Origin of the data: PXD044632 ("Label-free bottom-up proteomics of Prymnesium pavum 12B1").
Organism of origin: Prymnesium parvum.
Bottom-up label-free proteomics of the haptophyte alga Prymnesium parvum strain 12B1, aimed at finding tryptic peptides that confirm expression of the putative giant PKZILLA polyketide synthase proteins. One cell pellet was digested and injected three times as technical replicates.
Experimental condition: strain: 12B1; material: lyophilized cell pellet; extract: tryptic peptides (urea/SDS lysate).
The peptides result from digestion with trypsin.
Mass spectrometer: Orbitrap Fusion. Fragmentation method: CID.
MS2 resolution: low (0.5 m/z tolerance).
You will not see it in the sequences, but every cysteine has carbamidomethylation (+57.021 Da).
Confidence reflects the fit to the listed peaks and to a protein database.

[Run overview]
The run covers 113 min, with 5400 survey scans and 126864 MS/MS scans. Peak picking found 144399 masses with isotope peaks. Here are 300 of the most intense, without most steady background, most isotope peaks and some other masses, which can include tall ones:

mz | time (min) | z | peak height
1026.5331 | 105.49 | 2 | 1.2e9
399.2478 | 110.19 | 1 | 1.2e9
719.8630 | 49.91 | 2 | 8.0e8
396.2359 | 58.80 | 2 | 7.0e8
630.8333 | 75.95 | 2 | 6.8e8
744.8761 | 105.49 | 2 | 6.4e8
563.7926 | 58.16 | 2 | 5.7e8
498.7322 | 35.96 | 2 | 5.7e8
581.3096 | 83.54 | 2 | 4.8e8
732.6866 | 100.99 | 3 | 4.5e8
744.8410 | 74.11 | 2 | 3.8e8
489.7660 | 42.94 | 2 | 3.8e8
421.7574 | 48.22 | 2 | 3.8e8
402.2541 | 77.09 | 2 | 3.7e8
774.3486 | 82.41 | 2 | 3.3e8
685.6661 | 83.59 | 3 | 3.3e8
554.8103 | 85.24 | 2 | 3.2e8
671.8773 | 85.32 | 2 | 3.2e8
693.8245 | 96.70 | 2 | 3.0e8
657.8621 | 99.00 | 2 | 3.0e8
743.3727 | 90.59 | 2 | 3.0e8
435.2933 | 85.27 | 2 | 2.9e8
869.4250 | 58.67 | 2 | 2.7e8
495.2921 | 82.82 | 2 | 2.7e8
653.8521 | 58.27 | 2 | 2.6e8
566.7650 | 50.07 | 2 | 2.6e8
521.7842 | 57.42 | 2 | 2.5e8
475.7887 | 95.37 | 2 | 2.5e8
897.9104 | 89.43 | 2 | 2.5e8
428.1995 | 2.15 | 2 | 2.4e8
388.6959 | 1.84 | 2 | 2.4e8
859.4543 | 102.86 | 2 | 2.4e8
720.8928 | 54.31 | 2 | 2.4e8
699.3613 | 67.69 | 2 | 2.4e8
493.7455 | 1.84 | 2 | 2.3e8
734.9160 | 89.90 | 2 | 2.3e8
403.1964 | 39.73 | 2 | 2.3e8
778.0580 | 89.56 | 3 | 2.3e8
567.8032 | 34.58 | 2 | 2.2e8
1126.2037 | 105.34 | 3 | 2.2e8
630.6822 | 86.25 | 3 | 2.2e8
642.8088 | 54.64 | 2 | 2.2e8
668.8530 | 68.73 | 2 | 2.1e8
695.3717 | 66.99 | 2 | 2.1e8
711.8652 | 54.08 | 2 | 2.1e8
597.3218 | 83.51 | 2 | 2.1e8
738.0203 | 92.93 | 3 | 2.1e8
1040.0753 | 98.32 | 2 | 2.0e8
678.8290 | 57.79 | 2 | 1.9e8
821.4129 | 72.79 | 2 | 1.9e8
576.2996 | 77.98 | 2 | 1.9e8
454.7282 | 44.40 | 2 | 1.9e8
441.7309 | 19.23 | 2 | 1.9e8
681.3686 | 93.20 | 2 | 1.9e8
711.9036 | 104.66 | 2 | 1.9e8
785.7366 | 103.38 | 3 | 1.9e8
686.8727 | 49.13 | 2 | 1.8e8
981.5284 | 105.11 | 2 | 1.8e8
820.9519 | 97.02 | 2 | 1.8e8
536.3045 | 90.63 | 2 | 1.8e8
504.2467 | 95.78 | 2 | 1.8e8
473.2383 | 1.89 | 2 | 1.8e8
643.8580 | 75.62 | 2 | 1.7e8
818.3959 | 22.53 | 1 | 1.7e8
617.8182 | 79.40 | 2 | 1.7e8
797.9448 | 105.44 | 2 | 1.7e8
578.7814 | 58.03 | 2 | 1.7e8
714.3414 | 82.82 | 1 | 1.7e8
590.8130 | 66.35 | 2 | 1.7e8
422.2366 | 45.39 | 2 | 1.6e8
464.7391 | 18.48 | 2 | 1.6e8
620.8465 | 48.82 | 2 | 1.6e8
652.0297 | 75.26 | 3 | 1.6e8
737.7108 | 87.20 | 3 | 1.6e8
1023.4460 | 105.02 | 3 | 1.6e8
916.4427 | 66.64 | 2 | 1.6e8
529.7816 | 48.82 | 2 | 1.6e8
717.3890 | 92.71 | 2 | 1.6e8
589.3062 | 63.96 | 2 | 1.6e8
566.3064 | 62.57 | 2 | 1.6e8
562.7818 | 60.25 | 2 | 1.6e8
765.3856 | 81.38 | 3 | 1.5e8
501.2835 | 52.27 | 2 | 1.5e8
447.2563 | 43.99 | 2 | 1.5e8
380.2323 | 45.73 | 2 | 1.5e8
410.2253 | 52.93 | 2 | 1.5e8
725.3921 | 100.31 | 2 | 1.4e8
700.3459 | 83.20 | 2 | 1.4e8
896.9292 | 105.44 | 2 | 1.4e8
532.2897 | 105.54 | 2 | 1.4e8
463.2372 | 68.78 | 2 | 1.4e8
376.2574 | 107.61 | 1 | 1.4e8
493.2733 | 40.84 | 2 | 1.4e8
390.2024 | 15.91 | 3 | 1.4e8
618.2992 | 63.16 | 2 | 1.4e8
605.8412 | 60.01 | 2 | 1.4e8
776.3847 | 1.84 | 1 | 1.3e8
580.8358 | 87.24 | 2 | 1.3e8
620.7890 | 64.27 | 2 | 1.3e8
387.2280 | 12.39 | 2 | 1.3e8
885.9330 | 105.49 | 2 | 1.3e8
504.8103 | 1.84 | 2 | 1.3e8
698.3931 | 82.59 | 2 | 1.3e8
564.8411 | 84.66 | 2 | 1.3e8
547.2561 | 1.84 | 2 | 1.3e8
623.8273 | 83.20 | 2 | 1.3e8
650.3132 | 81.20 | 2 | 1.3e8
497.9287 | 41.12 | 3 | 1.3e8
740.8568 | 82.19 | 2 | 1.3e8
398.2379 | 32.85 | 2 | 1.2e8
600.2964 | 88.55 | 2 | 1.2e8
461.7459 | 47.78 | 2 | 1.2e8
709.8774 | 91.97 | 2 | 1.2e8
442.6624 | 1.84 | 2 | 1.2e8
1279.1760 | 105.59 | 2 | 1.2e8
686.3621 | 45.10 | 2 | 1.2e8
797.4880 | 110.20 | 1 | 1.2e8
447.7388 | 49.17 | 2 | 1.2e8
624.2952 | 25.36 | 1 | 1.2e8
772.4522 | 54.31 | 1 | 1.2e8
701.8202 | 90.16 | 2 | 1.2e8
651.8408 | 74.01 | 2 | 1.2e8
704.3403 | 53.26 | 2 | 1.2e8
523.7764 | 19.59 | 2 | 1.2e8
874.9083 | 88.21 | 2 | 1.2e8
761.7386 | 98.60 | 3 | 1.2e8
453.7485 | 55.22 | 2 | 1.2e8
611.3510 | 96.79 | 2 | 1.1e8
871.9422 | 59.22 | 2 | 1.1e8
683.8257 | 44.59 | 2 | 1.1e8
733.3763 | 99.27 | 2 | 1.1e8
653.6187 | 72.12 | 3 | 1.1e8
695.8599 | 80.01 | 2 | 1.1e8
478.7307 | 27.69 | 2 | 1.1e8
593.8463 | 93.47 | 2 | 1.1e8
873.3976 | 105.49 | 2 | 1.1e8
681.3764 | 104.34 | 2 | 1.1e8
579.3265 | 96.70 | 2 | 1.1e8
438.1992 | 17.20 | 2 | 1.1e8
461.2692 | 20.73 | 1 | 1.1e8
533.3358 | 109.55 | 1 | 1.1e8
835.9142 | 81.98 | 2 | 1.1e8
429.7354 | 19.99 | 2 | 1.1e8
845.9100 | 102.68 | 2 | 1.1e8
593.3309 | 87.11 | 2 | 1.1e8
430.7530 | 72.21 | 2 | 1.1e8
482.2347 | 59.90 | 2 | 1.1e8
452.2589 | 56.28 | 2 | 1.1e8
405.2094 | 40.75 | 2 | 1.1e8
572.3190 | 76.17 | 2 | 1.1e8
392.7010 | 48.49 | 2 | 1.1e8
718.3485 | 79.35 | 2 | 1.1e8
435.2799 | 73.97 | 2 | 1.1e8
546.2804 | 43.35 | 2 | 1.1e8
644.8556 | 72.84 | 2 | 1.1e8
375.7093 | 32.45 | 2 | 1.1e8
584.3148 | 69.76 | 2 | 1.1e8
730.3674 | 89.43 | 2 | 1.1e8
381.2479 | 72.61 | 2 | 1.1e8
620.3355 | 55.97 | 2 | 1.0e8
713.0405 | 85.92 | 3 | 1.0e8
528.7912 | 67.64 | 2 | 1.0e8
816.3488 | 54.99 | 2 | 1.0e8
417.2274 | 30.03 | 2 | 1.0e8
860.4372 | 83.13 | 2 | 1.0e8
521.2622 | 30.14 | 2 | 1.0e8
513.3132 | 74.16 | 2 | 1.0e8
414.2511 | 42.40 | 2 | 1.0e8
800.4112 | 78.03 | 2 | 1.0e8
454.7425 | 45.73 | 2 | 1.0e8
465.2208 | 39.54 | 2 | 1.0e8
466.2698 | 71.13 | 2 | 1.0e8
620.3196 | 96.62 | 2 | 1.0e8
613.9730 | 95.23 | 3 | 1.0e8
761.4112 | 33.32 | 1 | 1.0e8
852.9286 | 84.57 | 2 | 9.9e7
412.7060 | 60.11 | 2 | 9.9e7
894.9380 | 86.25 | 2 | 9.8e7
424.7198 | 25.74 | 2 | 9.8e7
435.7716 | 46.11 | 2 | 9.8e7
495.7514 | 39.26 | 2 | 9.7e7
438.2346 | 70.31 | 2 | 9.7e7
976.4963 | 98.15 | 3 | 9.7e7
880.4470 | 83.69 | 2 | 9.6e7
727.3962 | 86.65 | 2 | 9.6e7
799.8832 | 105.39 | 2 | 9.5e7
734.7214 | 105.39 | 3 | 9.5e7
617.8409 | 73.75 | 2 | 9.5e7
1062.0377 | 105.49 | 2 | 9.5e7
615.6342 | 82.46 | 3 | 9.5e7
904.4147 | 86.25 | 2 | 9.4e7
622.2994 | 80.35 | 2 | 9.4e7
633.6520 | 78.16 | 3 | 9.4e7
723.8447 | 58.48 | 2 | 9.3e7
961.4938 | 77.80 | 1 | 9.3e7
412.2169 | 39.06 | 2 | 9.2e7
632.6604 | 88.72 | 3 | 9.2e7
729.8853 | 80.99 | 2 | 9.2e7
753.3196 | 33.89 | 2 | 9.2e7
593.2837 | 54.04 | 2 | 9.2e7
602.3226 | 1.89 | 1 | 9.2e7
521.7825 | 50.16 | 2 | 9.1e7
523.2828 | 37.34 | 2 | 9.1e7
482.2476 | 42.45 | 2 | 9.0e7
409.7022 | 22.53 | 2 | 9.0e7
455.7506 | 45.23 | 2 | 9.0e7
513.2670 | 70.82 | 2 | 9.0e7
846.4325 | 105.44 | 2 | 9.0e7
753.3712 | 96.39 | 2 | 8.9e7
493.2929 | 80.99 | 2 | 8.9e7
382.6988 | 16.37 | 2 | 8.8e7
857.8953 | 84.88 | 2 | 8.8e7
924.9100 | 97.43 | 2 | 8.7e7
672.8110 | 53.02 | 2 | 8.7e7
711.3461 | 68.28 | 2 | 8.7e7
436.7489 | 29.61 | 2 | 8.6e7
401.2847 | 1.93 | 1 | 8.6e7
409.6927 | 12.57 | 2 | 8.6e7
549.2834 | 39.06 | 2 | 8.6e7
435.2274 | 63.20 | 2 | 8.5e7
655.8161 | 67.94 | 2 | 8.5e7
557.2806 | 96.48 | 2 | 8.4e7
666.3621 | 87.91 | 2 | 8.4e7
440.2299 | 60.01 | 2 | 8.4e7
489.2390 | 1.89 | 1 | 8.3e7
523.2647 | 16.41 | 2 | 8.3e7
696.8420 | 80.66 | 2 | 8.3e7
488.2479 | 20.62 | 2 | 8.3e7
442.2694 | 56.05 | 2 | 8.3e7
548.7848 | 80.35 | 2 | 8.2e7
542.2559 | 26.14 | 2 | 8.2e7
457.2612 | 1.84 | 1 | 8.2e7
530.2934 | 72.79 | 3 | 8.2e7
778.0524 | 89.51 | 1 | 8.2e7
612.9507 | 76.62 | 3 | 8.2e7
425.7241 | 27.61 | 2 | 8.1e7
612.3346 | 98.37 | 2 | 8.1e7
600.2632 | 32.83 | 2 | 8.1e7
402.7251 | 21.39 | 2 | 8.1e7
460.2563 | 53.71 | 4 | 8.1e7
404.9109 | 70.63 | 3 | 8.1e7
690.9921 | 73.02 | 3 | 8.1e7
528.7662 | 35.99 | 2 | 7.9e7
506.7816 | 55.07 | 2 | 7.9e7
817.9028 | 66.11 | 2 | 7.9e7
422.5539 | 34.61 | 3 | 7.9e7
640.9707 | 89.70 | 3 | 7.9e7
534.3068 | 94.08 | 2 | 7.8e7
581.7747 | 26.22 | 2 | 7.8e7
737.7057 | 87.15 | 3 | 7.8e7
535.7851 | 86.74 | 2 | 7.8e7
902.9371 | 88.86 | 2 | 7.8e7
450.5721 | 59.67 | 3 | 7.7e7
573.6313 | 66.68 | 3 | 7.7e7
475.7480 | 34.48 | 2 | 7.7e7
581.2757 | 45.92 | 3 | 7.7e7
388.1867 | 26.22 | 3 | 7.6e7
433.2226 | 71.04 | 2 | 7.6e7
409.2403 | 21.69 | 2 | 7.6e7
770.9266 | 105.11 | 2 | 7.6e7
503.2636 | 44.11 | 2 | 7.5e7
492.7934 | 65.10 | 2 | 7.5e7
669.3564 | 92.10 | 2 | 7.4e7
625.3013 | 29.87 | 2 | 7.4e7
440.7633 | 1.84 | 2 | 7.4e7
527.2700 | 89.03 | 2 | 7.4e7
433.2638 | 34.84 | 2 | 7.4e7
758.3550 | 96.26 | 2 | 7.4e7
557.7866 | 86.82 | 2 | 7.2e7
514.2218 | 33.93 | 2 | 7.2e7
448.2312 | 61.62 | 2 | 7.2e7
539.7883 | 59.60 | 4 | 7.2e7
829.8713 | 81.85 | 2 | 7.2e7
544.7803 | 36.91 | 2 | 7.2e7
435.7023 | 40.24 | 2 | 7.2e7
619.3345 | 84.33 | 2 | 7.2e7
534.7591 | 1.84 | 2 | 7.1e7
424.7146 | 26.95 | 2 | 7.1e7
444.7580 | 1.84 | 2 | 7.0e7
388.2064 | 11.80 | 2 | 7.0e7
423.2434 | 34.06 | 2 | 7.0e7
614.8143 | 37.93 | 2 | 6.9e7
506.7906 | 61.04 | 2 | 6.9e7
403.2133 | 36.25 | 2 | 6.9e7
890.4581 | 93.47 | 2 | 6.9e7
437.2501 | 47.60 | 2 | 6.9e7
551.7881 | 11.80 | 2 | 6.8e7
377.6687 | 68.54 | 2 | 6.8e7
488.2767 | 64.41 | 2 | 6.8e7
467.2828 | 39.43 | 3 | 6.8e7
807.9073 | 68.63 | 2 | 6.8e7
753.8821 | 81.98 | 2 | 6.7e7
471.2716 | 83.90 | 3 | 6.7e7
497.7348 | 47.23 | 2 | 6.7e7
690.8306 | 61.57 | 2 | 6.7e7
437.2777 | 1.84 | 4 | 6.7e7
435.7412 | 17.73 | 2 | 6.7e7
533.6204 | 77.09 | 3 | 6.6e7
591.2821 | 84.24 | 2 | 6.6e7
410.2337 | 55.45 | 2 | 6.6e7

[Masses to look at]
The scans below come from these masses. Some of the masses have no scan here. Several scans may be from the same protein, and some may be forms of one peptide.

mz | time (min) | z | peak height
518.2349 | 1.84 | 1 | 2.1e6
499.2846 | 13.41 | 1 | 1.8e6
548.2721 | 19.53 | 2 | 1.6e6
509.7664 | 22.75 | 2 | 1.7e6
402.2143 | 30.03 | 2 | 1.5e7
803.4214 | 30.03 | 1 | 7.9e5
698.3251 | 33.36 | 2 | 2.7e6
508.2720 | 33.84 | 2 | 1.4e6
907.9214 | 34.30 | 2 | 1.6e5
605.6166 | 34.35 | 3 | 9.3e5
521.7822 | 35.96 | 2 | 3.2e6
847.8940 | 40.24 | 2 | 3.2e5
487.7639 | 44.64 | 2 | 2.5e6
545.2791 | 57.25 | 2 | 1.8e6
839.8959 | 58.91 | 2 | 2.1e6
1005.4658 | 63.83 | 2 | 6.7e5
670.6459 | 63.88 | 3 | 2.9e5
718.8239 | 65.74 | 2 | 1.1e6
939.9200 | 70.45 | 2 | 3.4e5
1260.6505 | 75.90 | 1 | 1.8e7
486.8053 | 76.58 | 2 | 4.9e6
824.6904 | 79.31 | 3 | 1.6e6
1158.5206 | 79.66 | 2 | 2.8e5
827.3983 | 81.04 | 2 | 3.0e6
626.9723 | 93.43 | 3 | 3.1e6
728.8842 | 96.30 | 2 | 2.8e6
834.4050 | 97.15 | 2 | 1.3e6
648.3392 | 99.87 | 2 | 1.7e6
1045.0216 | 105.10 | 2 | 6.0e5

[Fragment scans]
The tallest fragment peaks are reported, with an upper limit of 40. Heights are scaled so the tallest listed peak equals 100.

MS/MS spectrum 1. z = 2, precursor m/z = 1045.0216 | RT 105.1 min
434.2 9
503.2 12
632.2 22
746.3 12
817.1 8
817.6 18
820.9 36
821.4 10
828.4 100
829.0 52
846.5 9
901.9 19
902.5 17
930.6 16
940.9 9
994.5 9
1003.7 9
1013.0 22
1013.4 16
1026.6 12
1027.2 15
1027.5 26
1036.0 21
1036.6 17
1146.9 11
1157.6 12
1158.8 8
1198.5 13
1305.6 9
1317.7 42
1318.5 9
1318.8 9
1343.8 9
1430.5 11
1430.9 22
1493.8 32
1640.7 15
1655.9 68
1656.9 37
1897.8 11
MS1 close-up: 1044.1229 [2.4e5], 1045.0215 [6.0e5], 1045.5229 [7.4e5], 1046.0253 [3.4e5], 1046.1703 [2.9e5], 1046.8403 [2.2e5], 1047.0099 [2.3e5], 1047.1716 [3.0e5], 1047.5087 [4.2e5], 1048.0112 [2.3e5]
Best candidate: TNAFPQLCINLANESLQR - 0.99
Source protein: Myosin motor domain-containing protein (AB1Y20_003399, A0AB34JD81)
Identified fragments:
* 434.2 = b4
* 503.2 = y4
* 632.2 = y5
* 746.3 = y6
* 817.6 = y7
* 828.4 = y14^2+
* 901.9 = y15^2+
* 930.6 = y8
* 994.5 = y17^2+
* 1026.6 = y9-H2O
* 1027.5 = b9-H2O or y9-NH3
* 1036.0 = parent-H2O^2+
* 1157.6 = y10
* 1158.8 = y10 iso1
* 1317.7 = y11
* 1318.5 = y11 iso1
* 1343.8 = b12
* 1430.9 = y12
* 1655.9 = y14
* 1656.9 = y14 iso1
* 1897.8 = b17-NH3

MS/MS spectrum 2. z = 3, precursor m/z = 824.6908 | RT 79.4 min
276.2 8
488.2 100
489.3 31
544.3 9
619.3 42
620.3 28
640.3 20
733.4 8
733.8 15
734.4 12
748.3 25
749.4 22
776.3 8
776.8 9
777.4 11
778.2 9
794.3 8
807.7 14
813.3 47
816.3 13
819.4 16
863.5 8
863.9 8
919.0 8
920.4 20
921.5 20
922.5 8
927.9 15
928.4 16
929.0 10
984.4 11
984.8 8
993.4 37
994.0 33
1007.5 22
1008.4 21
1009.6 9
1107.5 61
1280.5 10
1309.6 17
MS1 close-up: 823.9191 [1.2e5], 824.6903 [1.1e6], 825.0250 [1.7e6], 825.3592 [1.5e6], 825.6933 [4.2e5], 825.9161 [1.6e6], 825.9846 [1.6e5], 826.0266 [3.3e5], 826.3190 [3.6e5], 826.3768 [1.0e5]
Best candidate: LNCKPYDSSVDWSTAEMPDEK - 0.99
Source protein: Uncharacterized protein (AB1Y20_016191, A0AB34IE25)
Identified fragments:
* 276.2 = y2
* 488.2 = y4
* 489.3 = y4 iso1
* 619.3 = y5
* 640.3 = b11^2+
* 733.4 = b12^2+
* 748.3 = y6
* 776.3 = b6
* 776.8 = b13^2+
* 819.4 = y7
* 920.4 = y8
* 921.5 = y16-H2O^2+
* 927.9 = b16^2+
* 984.4 = b17-NH3^2+ or b17-H2O^2+
* 993.4 = b17^2+
* 1007.5 = y9

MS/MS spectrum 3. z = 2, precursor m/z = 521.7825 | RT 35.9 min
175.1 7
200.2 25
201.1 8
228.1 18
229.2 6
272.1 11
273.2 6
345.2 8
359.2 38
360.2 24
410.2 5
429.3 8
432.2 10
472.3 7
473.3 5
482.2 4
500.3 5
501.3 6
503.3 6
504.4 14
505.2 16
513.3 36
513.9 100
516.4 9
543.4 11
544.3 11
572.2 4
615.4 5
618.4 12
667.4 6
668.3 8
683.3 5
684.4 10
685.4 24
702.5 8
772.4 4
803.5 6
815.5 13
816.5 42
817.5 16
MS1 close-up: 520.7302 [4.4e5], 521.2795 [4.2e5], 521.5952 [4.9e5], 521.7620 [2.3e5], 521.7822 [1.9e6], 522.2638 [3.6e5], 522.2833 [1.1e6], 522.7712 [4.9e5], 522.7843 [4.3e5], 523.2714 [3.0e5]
Best candidate: NINSAAISPR - 0.99
Source protein: Eukaryotic translation initiation factor 3 subunit I (AB1Y20_000857, A0AB34KBL3)
Identified fragments:
* 175.1 = y1
* 200.2 = a2
* 228.1 = b2
* 272.1 = y2 or y5^2+
* 359.2 = y3
* 429.3 = b4
* 472.3 = y4
* 482.2 = b5-H2O
* 500.3 = b5
* 543.4 = y5
* 667.4 = b7-NH3
* 683.3 = y7-H2O
* 684.4 = b7
* 815.5 = y8

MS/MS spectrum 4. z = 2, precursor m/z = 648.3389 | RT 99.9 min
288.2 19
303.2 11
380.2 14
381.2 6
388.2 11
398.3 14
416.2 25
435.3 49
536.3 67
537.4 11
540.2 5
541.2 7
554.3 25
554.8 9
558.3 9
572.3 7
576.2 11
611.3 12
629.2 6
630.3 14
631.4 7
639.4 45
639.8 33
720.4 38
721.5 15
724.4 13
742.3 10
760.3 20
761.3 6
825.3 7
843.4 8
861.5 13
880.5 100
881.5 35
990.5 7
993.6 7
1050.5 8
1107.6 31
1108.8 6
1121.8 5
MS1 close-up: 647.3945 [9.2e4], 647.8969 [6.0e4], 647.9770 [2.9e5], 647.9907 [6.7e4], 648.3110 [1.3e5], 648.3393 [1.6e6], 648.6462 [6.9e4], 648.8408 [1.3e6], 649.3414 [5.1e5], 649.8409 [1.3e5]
Best candidate: STGGLCALTFLR - 0.99
Source protein: Histidinol dehydrogenase (AB1Y20_020653, A0AB34JVT2)
Identified fragments:
* 288.2 = y2
* 303.2 = b4
* 388.2 = a5
* 398.3 = b5-H2O
* 416.2 = b5
* 435.3 = y3
* 536.3 = y4
* 537.4 = y4 iso1
* 554.3 = y10^2+
* 558.3 = b6-H2O
* 576.2 = b6
* 629.2 = b7-H2O
* 639.4 = parent-H2O^2+
* 720.4 = y6
* 721.5 = y6 iso1
* 742.3 = b8-H2O
* 760.3 = b8
* 761.3 = b8 iso1
* 843.4 = b9-H2O
* 861.5 = b9
* 880.5 = y7
* 881.5 = y7 iso1
* 990.5 = b10-H2O
* 993.6 = y8
* 1050.5 = y9
* 1107.6 = y10
* 1121.8 = b11

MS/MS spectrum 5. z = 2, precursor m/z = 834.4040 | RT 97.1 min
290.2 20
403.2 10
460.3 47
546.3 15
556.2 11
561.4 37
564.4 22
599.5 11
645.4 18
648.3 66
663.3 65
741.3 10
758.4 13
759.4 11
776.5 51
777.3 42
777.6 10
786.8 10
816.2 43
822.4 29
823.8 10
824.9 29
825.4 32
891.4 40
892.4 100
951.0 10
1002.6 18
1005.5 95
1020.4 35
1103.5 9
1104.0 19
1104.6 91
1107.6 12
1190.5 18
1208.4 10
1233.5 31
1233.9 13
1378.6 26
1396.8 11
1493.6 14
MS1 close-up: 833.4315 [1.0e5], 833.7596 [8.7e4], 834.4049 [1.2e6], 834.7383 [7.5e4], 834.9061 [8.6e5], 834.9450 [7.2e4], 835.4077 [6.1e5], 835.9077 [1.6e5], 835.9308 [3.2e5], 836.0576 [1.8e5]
Best candidate: TGIYEVLDESTGIDR - 0.99
Source protein: Myosin motor domain-containing protein (AB1Y20_003399, A0AB34JD81)
Identified fragments:
* 290.2 = y2
* 403.2 = y3
* 460.3 = y4
* 546.3 = b5-H2O
* 561.4 = y5
* 564.4 = b5
* 645.4 = b6-H2O
* 648.3 = y6
* 663.3 = b6
* 758.4 = b7-H2O
* 776.5 = b7
* 777.3 = y7
* 825.4 = parent-H2O^2+
* 891.4 = b8
* 892.4 = y8
* 1002.6 = b9-H2O
* 1005.5 = y9
* 1020.4 = b9
* 1104.6 = y10
* 1107.6 = b10
* 1190.5 = b11-H2O
* 1233.5 = y11
* 1378.6 = b13
* 1396.8 = y12
* 1493.6 = b14

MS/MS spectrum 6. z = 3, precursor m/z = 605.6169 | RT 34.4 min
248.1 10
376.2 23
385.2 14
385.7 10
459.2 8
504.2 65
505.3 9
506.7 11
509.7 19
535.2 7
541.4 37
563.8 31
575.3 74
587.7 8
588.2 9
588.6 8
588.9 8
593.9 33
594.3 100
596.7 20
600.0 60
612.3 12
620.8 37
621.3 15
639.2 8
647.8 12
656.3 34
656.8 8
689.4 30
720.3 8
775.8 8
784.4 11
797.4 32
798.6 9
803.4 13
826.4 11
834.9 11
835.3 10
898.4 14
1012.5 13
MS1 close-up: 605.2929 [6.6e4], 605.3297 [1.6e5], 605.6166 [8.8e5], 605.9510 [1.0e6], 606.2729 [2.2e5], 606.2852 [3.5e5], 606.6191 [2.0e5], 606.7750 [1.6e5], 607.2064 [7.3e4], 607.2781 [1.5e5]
Best candidate: YAYHYVTNNNAQQTK - 0.99
Source protein: Sec1-like protein (AB1Y20_000015, A0AB34K790)
Identified fragments:
* 248.1 = y2
* 376.2 = y3
* 459.2 = y8^2+
* 504.2 = y4
* 505.3 = y4 iso1
* 506.7 = b8^2+
* 509.7 = y9^2+
* 535.2 = b4
* 563.8 = b9^2+
* 575.3 = y5
* 600.0 = parent-H2O^3+
* 620.8 = b10^2+
* 647.8 = b11-NH3^2+ or b11-H2O^2+
* 656.3 = b11^2+
* 689.4 = y6
* 720.3 = b12^2+
* 784.4 = b13^2+
* 797.4 = b6
* 798.6 = b6 iso1
* 803.4 = y7
* 834.9 = b14^2+
* 898.4 = b7
* 1012.5 = b8

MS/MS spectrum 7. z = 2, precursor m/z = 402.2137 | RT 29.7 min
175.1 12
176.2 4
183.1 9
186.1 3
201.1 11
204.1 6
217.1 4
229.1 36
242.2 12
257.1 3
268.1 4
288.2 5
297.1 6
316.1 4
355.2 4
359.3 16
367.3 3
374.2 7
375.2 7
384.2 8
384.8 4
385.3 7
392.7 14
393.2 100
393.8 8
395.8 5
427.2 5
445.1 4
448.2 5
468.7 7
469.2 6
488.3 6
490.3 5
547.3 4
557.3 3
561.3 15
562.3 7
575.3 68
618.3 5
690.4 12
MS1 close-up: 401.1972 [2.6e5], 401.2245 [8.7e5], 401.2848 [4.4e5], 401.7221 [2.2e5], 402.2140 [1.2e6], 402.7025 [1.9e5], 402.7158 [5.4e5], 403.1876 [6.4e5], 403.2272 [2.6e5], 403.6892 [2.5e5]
Best candidate: LDSEALR - 0.98
Source protein: Myosin motor domain-containing protein (AB1Y20_003399, A0AB34JD81)
Identified fragments:
* 175.1 = y1
* 201.1 = a2
* 229.1 = b2
* 316.1 = b3
* 359.3 = y3
* 393.2 = parent-H2O^2+
* 427.2 = b4-H2O
* 445.1 = b4
* 488.3 = y4
* 557.3 = y5-H2O
* 575.3 = y5
* 690.4 = y6

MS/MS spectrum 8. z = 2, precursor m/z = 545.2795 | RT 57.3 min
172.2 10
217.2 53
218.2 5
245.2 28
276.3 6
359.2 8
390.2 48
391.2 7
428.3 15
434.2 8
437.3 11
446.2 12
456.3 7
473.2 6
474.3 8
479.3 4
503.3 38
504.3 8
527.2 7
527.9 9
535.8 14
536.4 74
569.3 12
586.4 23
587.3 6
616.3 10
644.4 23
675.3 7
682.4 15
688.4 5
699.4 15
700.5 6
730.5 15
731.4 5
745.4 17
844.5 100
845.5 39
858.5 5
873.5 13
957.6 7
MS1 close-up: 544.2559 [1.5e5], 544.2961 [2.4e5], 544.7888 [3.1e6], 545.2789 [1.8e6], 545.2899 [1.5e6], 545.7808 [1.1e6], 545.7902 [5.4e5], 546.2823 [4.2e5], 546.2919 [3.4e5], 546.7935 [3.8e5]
Best candidate: TDQTPITWK - 0.95
Source protein: Myosin motor domain-containing protein (AB1Y20_003399, A0AB34JD81)
Identified fragments:
* 217.2 = b2
* 428.3 = y7-H2O^2+ or b4-H2O
* 434.2 = y3
* 437.3 = y7^2+
* 446.2 = b4
* 536.4 = parent-H2O^2+
* 644.4 = y5
* 745.4 = y6
* 873.5 = y7

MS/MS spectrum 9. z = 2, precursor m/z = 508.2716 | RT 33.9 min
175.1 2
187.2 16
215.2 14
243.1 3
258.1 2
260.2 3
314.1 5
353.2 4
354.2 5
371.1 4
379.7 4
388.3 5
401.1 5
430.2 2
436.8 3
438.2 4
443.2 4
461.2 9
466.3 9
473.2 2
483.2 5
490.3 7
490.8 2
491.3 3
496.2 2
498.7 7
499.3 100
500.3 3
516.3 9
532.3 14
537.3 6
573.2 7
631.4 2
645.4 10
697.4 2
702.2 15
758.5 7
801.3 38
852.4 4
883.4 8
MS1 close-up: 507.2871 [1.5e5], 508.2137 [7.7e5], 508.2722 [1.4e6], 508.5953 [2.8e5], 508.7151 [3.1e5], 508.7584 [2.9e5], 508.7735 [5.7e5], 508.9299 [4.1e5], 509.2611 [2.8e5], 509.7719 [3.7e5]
Best candidate: QELEQQLK - 0.99
Source protein: Myosin motor domain-containing protein (AB1Y20_003399, A0AB34JD81)
Identified fragments:
* 243.1 = y2-NH3
* 258.1 = b2
* 260.2 = y2
* 353.2 = b3-H2O
* 354.2 = b3-NH3
* 371.1 = b3
* 379.7 = y6^2+
* 388.3 = y3
* 483.2 = b4-NH3
* 499.3 = parent-H2O^2+
* 516.3 = y4
* 645.4 = y5
* 758.5 = y6
* 852.4 = b7-NH3

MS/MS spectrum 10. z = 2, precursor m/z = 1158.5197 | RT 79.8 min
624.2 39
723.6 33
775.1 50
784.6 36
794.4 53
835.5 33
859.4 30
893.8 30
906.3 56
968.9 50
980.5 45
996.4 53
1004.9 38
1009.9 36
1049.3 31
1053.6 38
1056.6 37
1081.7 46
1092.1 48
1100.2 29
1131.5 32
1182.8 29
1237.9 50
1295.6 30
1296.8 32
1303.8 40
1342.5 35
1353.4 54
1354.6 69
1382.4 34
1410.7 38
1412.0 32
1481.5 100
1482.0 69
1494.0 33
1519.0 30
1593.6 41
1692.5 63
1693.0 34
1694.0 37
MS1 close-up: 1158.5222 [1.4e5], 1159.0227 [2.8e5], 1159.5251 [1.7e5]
Best candidate: SDCPYVIAGGGQDAMAVTTTSSK - 0.90
Source protein: Eukaryotic translation initiation factor 3 subunit I (AB1Y20_000857, A0AB34KBL3)
Identified fragments:
* 624.2 = y6
* 794.4 = y8
* 835.5 = b7
* 906.3 = b8
* 996.4 = y10
* 1353.4 = y14
* 1410.7 = y15
* 1481.5 = y16
* 1593.6 = b16
* 1692.5 = b17

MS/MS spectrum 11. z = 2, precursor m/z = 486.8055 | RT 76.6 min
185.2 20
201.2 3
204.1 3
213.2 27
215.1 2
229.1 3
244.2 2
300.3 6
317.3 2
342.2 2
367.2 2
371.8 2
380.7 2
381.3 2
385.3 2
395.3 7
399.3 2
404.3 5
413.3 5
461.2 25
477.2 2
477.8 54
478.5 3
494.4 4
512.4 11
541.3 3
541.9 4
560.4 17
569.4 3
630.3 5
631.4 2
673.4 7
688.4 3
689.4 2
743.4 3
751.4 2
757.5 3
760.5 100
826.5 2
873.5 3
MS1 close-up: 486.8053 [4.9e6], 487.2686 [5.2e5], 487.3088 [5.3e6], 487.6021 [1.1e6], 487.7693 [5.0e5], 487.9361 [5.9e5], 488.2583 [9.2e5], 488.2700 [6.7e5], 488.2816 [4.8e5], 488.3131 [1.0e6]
Best candidate: VLSLVGSIGK - 0.99
Source protein: Uncharacterized protein (AB1Y20_016191, A0AB34IE25)
Identified fragments:
* 185.2 = a2
* 204.1 = y2
* 213.2 = b2
* 317.3 = y3
* 395.3 = b4-H2O
* 404.3 = y4
* 413.3 = b4
* 461.2 = y5
* 477.8 = parent-H2O^2+
* 494.4 = b5-H2O
* 512.4 = b5
* 560.4 = y6
* 569.4 = b6
* 673.4 = y7
* 743.4 = y8-NH3
* 751.4 = b8-H2O
* 760.5 = y8
* 826.5 = b9
* 873.5 = y9

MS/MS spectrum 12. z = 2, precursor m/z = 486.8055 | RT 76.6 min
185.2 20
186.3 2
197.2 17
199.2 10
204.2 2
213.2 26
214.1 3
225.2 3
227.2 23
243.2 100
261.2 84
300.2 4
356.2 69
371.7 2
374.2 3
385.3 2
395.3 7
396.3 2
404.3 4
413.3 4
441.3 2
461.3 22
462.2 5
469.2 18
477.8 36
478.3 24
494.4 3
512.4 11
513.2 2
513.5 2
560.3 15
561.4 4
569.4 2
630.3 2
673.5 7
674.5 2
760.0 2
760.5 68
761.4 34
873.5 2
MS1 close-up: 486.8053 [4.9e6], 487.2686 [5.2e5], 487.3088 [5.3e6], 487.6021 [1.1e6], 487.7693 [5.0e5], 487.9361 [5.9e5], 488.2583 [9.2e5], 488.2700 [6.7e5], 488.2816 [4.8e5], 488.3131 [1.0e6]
The same precursor as scan 11 and at about the same time. Recurring here: scan 11's b5, b6, y2, y4, y5, y6, y7 and y8.
Best candidate: VLSLVGSIGK - 0.99
Source protein: Uncharacterized protein (AB1Y20_016191, A0AB34IE25)
Identified fragments:
* 185.2 = a2
* 204.2 = y2
* 213.2 = b2
* 385.3 = a4
* 395.3 = b4-H2O
* 404.3 = y4
* 413.3 = b4
* 461.3 = y5
* 462.2 = y5 iso1
* 477.8 = parent-H2O^2+
* 494.4 = b5-H2O
* 512.4 = b5
* 560.3 = y6
* 561.4 = y6 iso1
* 569.4 = b6
* 673.5 = y7
* 674.5 = y7 iso1
* 760.5 = y8
* 761.4 = y8 iso1

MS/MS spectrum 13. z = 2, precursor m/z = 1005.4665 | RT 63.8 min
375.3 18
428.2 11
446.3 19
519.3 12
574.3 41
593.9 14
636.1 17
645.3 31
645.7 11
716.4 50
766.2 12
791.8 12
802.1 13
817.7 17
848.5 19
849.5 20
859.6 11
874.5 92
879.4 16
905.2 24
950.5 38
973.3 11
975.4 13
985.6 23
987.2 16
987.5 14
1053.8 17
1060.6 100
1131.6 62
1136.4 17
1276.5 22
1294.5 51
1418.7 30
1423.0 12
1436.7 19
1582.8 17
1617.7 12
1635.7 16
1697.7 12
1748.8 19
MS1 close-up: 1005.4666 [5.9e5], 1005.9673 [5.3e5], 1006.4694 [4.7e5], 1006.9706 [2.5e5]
Best candidate: IAQDCQYAGEGTAAGAALSR - 0.99
Source protein: Myosin motor domain-containing protein (AB1Y20_003399, A0AB34JD81)
Identified fragments:
* 375.3 = y3
* 428.2 = b4
* 446.3 = y4
* 574.3 = y6
* 645.3 = y7
* 716.4 = b6 or y8
* 791.8 = y16^2+
* 849.5 = y17^2+
* 874.5 = y10
* 879.4 = b7
* 950.5 = b8
* 985.6 = y11-H2O
* 1060.6 = y12
* 1131.6 = y13
* 1136.4 = b10
* 1276.5 = b12-H2O
* 1294.5 = b12 or y14
* 1418.7 = b14-H2O
* 1436.7 = b14
* 1582.8 = y16
* 1617.7 = b17-H2O
* 1635.7 = b17
* 1697.7 = y17
* 1748.8 = b18

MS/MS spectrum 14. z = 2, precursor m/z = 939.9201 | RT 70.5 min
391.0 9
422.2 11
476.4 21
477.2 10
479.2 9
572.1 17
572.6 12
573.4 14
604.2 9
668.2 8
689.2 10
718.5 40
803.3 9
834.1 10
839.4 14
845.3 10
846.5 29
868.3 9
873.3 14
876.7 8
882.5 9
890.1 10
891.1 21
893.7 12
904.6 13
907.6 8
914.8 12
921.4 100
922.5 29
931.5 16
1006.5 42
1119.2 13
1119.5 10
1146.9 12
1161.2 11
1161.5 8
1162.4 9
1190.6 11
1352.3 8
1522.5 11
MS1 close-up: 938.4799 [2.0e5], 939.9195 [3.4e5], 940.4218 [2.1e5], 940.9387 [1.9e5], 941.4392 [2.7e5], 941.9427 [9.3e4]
Best candidate: DQLGCDALCQGGQTSLR - 0.99
Source protein: Major facilitator superfamily (MFS) profile domain-containing protein (AB1Y20_016803, A0AB34IB50)
Identified fragments:
* 476.4 = y4
* 604.2 = y5
* 689.2 = b6
* 718.5 = y7
* 846.5 = y8
* 873.3 = b8
* 882.5 = y16^2+
* 1006.5 = y9
* 1119.5 = y10
* 1161.2 = b10
* 1190.6 = y11
* 1522.5 = y14

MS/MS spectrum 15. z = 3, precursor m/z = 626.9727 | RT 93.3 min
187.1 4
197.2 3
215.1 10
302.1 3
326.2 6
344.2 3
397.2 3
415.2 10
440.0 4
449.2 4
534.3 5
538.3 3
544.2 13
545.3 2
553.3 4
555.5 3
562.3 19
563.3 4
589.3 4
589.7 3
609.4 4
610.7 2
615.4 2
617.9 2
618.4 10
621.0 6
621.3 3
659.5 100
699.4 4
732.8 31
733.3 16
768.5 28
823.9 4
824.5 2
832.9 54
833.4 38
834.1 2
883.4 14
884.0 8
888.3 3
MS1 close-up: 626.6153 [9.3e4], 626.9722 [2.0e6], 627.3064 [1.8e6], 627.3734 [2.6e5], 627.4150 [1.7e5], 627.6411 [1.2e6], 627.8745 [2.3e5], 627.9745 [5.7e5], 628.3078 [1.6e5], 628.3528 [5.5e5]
Best candidate: ITEAFPDLNSNFHAFR - 0.99
Source protein: Uncharacterized protein (AB1Y20_016191, A0AB34IE25)
Identified fragments:
* 187.1 = a2
* 215.1 = b2
* 344.2 = b3
* 397.2 = b4-H2O
* 415.2 = b4
* 544.2 = b5-H2O or y9-H2O^2+
* 553.3 = y9^2+
* 562.3 = b5
* 563.3 = b5 iso1
* 610.7 = y10^2+
* 659.5 = b6 or y11^2+
* 732.8 = y12^2+
* 768.5 = y13^2+
* 832.9 = y14^2+
* 883.4 = y15^2+

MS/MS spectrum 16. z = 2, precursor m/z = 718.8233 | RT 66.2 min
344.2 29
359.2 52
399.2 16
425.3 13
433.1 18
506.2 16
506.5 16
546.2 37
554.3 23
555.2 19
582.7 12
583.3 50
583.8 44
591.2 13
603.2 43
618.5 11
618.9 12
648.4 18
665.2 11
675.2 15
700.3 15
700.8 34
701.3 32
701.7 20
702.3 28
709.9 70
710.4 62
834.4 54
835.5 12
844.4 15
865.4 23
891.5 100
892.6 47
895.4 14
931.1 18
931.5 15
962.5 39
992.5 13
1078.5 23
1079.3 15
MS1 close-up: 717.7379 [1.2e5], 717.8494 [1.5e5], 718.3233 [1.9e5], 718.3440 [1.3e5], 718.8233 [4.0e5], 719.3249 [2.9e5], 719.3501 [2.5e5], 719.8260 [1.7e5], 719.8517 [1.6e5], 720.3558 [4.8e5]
Best candidate: LDDMAGPGSSFPSR - 0.99
Source protein: Sec1-like protein (AB1Y20_000015, A0AB34K790)
Identified fragments:
* 344.2 = b3
* 359.2 = y3
* 506.2 = y4
* 546.2 = b5
* 603.2 = b6
* 700.3 = b7
* 709.9 = parent-H2O^2+
* 834.4 = y8
* 835.5 = y8 iso1
* 844.4 = b9
* 891.5 = y9
* 892.6 = y9 iso1
* 931.5 = b10
* 962.5 = y10
* 1078.5 = b11
* 1079.3 = b11 iso1

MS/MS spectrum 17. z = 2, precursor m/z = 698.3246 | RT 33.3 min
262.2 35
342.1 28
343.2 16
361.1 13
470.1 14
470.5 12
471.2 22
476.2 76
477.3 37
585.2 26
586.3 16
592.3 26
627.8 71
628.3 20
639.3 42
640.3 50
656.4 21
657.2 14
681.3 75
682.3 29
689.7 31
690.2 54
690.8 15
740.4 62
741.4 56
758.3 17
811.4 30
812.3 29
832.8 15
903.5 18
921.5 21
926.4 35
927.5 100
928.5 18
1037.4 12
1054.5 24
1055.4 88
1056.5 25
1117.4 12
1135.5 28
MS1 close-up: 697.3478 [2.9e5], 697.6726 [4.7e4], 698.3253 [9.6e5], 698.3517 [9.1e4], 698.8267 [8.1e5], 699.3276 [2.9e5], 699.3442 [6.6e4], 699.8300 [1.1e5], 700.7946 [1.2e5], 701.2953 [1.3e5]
Best candidate: AAAQQDATYDVSR - 0.99
Source protein: Sec1-like protein (AB1Y20_000015, A0AB34K790)
Identified fragments:
* 262.2 = y2
* 342.1 = b4
* 361.1 = y3
* 470.1 = b5
* 476.2 = y4
* 585.2 = b6
* 592.3 = y10^2+
* 627.8 = y11^2+
* 628.3 = a7
* 639.3 = y5
* 656.4 = b7
* 689.7 = parent-H2O^2+
* 740.4 = y6
* 811.4 = y7
* 903.5 = b9-NH3
* 926.4 = y8
* 1037.4 = y9-NH3
* 1054.5 = y9
* 1117.4 = b11-NH3

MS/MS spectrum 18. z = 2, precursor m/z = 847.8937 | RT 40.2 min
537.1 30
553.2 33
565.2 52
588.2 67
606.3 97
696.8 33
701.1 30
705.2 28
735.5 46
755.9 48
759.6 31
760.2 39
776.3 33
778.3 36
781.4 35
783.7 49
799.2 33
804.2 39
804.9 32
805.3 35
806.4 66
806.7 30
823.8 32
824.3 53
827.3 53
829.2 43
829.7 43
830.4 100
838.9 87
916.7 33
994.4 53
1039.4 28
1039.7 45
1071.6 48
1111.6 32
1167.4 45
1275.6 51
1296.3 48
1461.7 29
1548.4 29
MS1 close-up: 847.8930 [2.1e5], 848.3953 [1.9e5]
Best candidate: IATLEQNM[Oxidation]ATGEDASK - 0.99
Source protein: Sec1-like protein (AB1Y20_000015, A0AB34K790)
Identified fragments:
* 606.3 = y6
* 705.2 = y13^2+
* 755.9 = y14^2+
* 778.3 = y8
* 838.9 = parent-H2O^2+
* 1039.4 = y10
* 1167.4 = y11
* 1275.6 = b12
* 1296.3 = y12
* 1461.7 = b14
* 1548.4 = b15

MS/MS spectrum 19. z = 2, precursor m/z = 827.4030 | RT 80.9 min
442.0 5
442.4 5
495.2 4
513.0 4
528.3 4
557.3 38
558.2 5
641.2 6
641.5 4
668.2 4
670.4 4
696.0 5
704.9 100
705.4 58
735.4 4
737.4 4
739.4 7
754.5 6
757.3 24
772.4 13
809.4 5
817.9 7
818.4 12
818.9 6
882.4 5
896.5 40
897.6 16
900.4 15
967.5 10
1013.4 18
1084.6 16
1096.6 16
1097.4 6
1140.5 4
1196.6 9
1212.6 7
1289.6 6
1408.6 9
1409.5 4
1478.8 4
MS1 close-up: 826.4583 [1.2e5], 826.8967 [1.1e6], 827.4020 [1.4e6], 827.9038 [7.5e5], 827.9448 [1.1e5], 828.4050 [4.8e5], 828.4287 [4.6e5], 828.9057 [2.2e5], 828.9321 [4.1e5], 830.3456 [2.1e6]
Best candidate: ALEQQALQDEYFAK - 0.99
Source protein: Citrate synthase (AB1Y20_012085, A0AB34IQS7)
Identified fragments:
* 528.3 = y4
* 641.2 = b6
* 735.4 = y12^2+
* 737.4 = b7-NH3
* 754.5 = b7
* 772.4 = y6
* 818.4 = parent-H2O^2+
* 900.4 = y7
* 1013.4 = y8
* 1084.6 = y9
* 1212.6 = y10
* 1289.6 = b11
* 1408.6 = a12

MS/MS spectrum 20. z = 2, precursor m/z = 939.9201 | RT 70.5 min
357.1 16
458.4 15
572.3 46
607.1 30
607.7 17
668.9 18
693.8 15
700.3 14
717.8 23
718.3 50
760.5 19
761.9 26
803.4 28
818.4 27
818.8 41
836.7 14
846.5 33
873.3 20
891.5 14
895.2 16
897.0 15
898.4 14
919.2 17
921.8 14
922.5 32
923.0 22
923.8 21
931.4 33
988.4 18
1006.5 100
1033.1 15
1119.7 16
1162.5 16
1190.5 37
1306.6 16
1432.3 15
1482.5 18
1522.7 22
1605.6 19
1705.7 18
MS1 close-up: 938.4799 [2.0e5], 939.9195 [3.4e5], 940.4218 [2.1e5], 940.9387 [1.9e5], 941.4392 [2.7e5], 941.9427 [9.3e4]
The same precursor as scan 14 and at about the same time. The peaks in common include that scan's b8, y7, y8, y9, y10, y11 and y14.
Best candidate: DQLGCDALCQGGQTSLR - 0.90
Source protein: Major facilitator superfamily (MFS) profile domain-containing protein (AB1Y20_016803, A0AB34IB50)
Identified fragments:
* 357.1 = b3
* 458.4 = y4-H2O
* 700.3 = y7-H2O
* 718.3 = y7
* 760.5 = b7
* 761.9 = y14^2+
* 818.8 = y15^2+
* 846.5 = y8
* 873.3 = b8
* 988.4 = y9-H2O
* 1006.5 = y9
* 1119.7 = y10
* 1190.5 = y11
* 1522.7 = y14

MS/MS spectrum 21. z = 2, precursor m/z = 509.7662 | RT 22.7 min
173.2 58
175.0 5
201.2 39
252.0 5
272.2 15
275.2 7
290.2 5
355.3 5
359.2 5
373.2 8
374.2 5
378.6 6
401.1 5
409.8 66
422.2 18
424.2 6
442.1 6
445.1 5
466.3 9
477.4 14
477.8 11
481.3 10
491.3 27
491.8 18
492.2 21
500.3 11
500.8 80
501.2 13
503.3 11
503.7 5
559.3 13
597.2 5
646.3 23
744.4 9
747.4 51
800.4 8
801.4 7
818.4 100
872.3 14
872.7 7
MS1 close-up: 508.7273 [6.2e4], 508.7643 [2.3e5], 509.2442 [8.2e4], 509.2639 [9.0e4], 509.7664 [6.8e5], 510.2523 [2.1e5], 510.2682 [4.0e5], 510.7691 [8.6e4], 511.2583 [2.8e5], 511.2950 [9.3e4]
Best candidate: SLATSHFQK - 0.99
Source protein: Myosin motor domain-containing protein (AB1Y20_003399, A0AB34JD81)
Identified fragments:
* 173.2 = a2
* 201.2 = b2
* 272.2 = b3
* 275.2 = y2
* 355.3 = b4-H2O
* 373.2 = b4
* 409.8 = y7^2+
* 422.2 = y3
* 442.1 = b5-H2O
* 466.3 = y8^2+
* 500.8 = parent-H2O^2+
* 559.3 = y4
* 597.2 = b6
* 646.3 = y5
* 744.4 = b7
* 747.4 = y6
* 800.4 = y7-H2O
* 818.4 = y7
* 872.3 = b8

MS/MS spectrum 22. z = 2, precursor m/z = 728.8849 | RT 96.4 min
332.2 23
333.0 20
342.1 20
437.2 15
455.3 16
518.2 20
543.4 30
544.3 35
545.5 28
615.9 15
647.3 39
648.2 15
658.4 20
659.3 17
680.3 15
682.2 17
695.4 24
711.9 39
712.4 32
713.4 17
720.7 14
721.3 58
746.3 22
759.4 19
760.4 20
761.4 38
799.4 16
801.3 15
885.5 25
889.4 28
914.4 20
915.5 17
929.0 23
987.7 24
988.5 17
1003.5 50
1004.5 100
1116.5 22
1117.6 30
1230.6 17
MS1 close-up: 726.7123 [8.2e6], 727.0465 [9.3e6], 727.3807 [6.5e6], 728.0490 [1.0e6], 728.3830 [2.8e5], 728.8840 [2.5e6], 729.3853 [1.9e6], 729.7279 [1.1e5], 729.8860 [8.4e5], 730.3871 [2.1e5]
Best candidate: EVLLNETDPLWK - 0.90
Source protein: Sec1-like protein (AB1Y20_000015, A0AB34K790)
Identified fragments:
* 342.1 = b3
* 437.2 = b4-H2O
* 455.3 = b4
* 543.4 = y4
* 658.4 = y5
* 680.3 = b6-H2O
* 759.4 = y6
* 799.4 = b7
* 914.4 = b8

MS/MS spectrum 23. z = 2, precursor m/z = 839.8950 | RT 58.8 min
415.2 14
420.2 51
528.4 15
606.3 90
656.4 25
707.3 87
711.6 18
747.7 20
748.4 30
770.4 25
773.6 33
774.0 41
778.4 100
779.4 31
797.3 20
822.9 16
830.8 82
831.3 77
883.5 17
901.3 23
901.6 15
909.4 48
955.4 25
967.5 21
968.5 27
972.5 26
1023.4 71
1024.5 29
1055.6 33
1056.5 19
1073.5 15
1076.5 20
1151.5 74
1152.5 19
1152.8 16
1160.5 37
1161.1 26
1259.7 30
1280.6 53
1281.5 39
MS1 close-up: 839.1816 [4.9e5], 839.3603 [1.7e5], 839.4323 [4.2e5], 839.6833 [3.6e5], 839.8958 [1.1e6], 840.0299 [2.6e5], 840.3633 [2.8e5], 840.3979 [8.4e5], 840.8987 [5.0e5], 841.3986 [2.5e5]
Relative to scan 18, this peptide measures about 16.00 Da lighter. The peaks in common include that scan's y6 and y8. Moved by the same mass: scan 18's b12 to 1259.7, y10 to 1023.4, y11 to 1151.5, y12 to 1280.6.
Best candidate: IATLEQNMATGEDASK - 0.99
Source protein: Sec1-like protein (AB1Y20_000015, A0AB34K790)
Identified fragments:
* 420.2 = y4
* 528.4 = b5
* 606.3 = y6
* 656.4 = b6
* 707.3 = y7
* 770.4 = b7
* 778.4 = y8
* 779.4 = y8 iso1
* 830.8 = parent-H2O^2+
* 883.5 = b8-H2O
* 901.3 = b8
* 909.4 = y9
* 955.4 = b9-NH3
* 972.5 = b9
* 1023.4 = y10
* 1024.5 = y10 iso1
* 1055.6 = b10-H2O
* 1073.5 = b10
* 1151.5 = y11
* 1152.5 = y11 iso1
* 1259.7 = b12
* 1280.6 = y12
* 1281.5 = y12 iso1

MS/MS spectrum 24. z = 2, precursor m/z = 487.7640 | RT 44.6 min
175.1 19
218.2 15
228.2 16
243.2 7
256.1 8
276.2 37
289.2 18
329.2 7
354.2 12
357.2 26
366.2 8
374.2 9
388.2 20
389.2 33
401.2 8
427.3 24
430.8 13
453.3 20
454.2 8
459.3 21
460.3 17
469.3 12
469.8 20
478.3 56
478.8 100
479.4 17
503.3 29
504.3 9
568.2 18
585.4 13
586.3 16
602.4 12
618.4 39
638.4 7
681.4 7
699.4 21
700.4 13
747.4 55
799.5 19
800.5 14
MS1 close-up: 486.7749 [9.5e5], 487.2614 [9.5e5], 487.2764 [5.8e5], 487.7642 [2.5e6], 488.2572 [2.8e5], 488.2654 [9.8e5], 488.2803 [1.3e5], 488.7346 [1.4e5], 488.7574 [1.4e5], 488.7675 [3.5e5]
Best candidate: GGIEQTLTR - 0.99
Source protein: Myosin motor domain-containing protein (AB1Y20_003399, A0AB34JD81)
Identified fragments:
* 175.1 = y1
* 228.2 = b3
* 276.2 = y2
* 329.2 = a4
* 357.2 = b4
* 374.2 = y6^2+
* 389.2 = y3
* 430.8 = y7^2+
* 459.3 = y8^2+
* 478.8 = parent-H2O^2+
* 568.2 = b6-H2O
* 586.3 = b6
* 618.4 = y5
* 681.4 = b7-H2O
* 699.4 = b7
* 747.4 = y6

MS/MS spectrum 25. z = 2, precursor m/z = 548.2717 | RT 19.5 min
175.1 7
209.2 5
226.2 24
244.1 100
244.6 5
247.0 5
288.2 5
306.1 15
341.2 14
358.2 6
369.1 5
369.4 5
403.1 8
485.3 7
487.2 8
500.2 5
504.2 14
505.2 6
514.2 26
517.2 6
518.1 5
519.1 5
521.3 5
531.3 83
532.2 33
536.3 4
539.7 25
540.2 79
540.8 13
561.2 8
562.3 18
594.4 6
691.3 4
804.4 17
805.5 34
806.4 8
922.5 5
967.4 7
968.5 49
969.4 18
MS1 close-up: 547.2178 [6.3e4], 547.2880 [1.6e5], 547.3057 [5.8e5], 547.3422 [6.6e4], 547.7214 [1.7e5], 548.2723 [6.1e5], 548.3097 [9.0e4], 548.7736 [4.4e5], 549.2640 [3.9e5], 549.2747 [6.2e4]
Best candidate: KYNEGSLER - 0.99
Source protein: Sec1-like protein (AB1Y20_000015, A0AB34K790)
Identified fragments:
* 175.1 = y1
* 487.2 = y4-NH3
* 504.2 = y4
* 505.2 = y4 iso1
* 517.2 = b4-H2O
* 540.2 = parent-NH3^2+
* 561.2 = y5
* 804.4 = y7
* 967.4 = y8

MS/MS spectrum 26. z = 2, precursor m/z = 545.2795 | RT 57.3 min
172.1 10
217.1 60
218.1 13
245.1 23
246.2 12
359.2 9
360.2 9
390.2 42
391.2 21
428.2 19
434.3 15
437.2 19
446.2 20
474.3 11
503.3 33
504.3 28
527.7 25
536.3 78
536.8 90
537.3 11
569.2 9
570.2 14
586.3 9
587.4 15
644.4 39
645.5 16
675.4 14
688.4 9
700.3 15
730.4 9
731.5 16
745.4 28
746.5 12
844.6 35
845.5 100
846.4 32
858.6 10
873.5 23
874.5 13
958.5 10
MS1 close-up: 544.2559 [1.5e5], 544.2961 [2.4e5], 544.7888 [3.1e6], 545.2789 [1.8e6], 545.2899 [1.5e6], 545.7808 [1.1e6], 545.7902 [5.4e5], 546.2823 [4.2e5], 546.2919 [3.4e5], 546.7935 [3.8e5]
The same precursor as scan 8 and at about the same time. Shared peaks include that scan's b2, b4, y3, y5, y6 and y7.
Best candidate: TDQTPITWK - 0.99
Source protein: Myosin motor domain-containing protein (AB1Y20_003399, A0AB34JD81)
Identified fragments:
* 217.1 = b2
* 428.2 = b4-H2O
* 434.3 = y3
* 446.2 = b4
* 536.3 = parent-H2O^2+
* 644.4 = y5
* 645.5 = y5 iso1
* 745.4 = y6
* 746.5 = y6 iso1
* 873.5 = y7
* 874.5 = y7 iso1

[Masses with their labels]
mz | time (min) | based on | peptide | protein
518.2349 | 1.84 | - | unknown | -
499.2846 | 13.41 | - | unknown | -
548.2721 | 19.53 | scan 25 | KYNEGSLER | Sec1-like protein (A0AB34K790)
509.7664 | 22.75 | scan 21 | SLATSHFQK | Myosin motor domain-containing protein (A0AB34JD81)
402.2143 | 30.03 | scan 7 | LDSEALR | Myosin motor domain-containing protein (A0AB34JD81)
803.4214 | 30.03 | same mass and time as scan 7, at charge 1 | LDSEALR | Myosin motor domain-containing protein (A0AB34JD81)
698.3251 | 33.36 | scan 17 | AAAQQDATYDVSR | Sec1-like protein (A0AB34K790)
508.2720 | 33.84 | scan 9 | QELEQQLK | Myosin motor domain-containing protein (A0AB34JD81)
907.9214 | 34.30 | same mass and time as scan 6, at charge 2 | YAYHYVTNNNAQQTK | Sec1-like protein (A0AB34K790)
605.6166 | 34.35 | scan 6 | YAYHYVTNNNAQQTK | Sec1-like protein (A0AB34K790)
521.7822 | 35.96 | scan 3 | NINSAAISPR | Eukaryotic translation initiation factor 3 subunit I (A0AB34KBL3)
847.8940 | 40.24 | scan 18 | IATLEQNM[Oxidation]ATGEDASK | Sec1-like protein (A0AB34K790)
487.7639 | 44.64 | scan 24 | GGIEQTLTR | Myosin motor domain-containing protein (A0AB34JD81)
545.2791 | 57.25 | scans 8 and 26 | TDQTPITWK | Myosin motor domain-containing protein (A0AB34JD81)
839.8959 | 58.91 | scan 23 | IATLEQNMATGEDASK | Sec1-like protein (A0AB34K790)
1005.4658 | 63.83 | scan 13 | IAQDCQYAGEGTAAGAALSR | Myosin motor domain-containing protein (A0AB34JD81)
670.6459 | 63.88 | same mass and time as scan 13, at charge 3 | IAQDCQYAGEGTAAGAALSR | Myosin motor domain-containing protein (A0AB34JD81)
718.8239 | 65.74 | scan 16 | LDDMAGPGSSFPSR | Sec1-like protein (A0AB34K790)
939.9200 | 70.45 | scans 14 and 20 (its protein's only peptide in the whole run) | DQLGCDALCQGGQTSLR | Major facilitator superfamily (MFS) profile domain-containing protein (A0AB34IB50) (rests on one peptide)
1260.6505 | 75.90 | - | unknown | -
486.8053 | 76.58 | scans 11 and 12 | VLSLVGSIGK | Uncharacterized protein (A0AB34IE25)
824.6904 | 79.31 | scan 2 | LNCKPYDSSVDWSTAEMPDEK | Uncharacterized protein (A0AB34IE25)
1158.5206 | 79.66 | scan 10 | SDCPYVIAGGGQDAMAVTTTSSK | Eukaryotic translation initiation factor 3 subunit I (A0AB34KBL3)
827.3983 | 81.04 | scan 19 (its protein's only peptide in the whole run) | ALEQQALQDEYFAK | Citrate synthase (A0AB34IQS7) (rests on one peptide)
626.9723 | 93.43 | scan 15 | ITEAFPDLNSNFHAFR | Uncharacterized protein (A0AB34IE25)
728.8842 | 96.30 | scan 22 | EVLLNETDPLWK | Sec1-like protein (A0AB34K790)
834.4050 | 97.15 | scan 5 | TGIYEVLDESTGIDR | Myosin motor domain-containing protein (A0AB34JD81)
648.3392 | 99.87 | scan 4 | STGGLCALTFLR | Histidinol dehydrogenase (A0AB34JVT2)
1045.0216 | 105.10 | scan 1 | TNAFPQLCINLANESLQR | Myosin motor domain-containing protein (A0AB34JD81)

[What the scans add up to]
- Scans 1, 5, 7, 8, 9, 13, 21, 24 and 26: 8 peptides of Myosin motor domain-containing protein (AB1Y20_003399, A0AB34JD81). These scans cover residues 98-106, 159-178, 231-237, 461-469, 613-630, 671-685, 758-766 and 997-1004 of its 1236 residues.
- Scans 2, 11, 12 and 15: 3 peptides of Uncharacterized protein (AB1Y20_016191, A0AB34IE25). These scans cover residues 31-51, 117-132 and 232-241 of its 251 residues.
- Scans 3 and 10: 2 peptides of Eukaryotic translation initiation factor 3 subunit I (AB1Y20_000857, A0AB34KBL3). These scans cover residues 268-300 of its 370 residues.
- Scans 6, 16, 17, 18, 22, 23 and 25: 6 peptides of Sec1-like protein (AB1Y20_000015, A0AB34K790). These scans cover residues 263-276, 320-346, 419-443 and 530-542 of its 647 residues.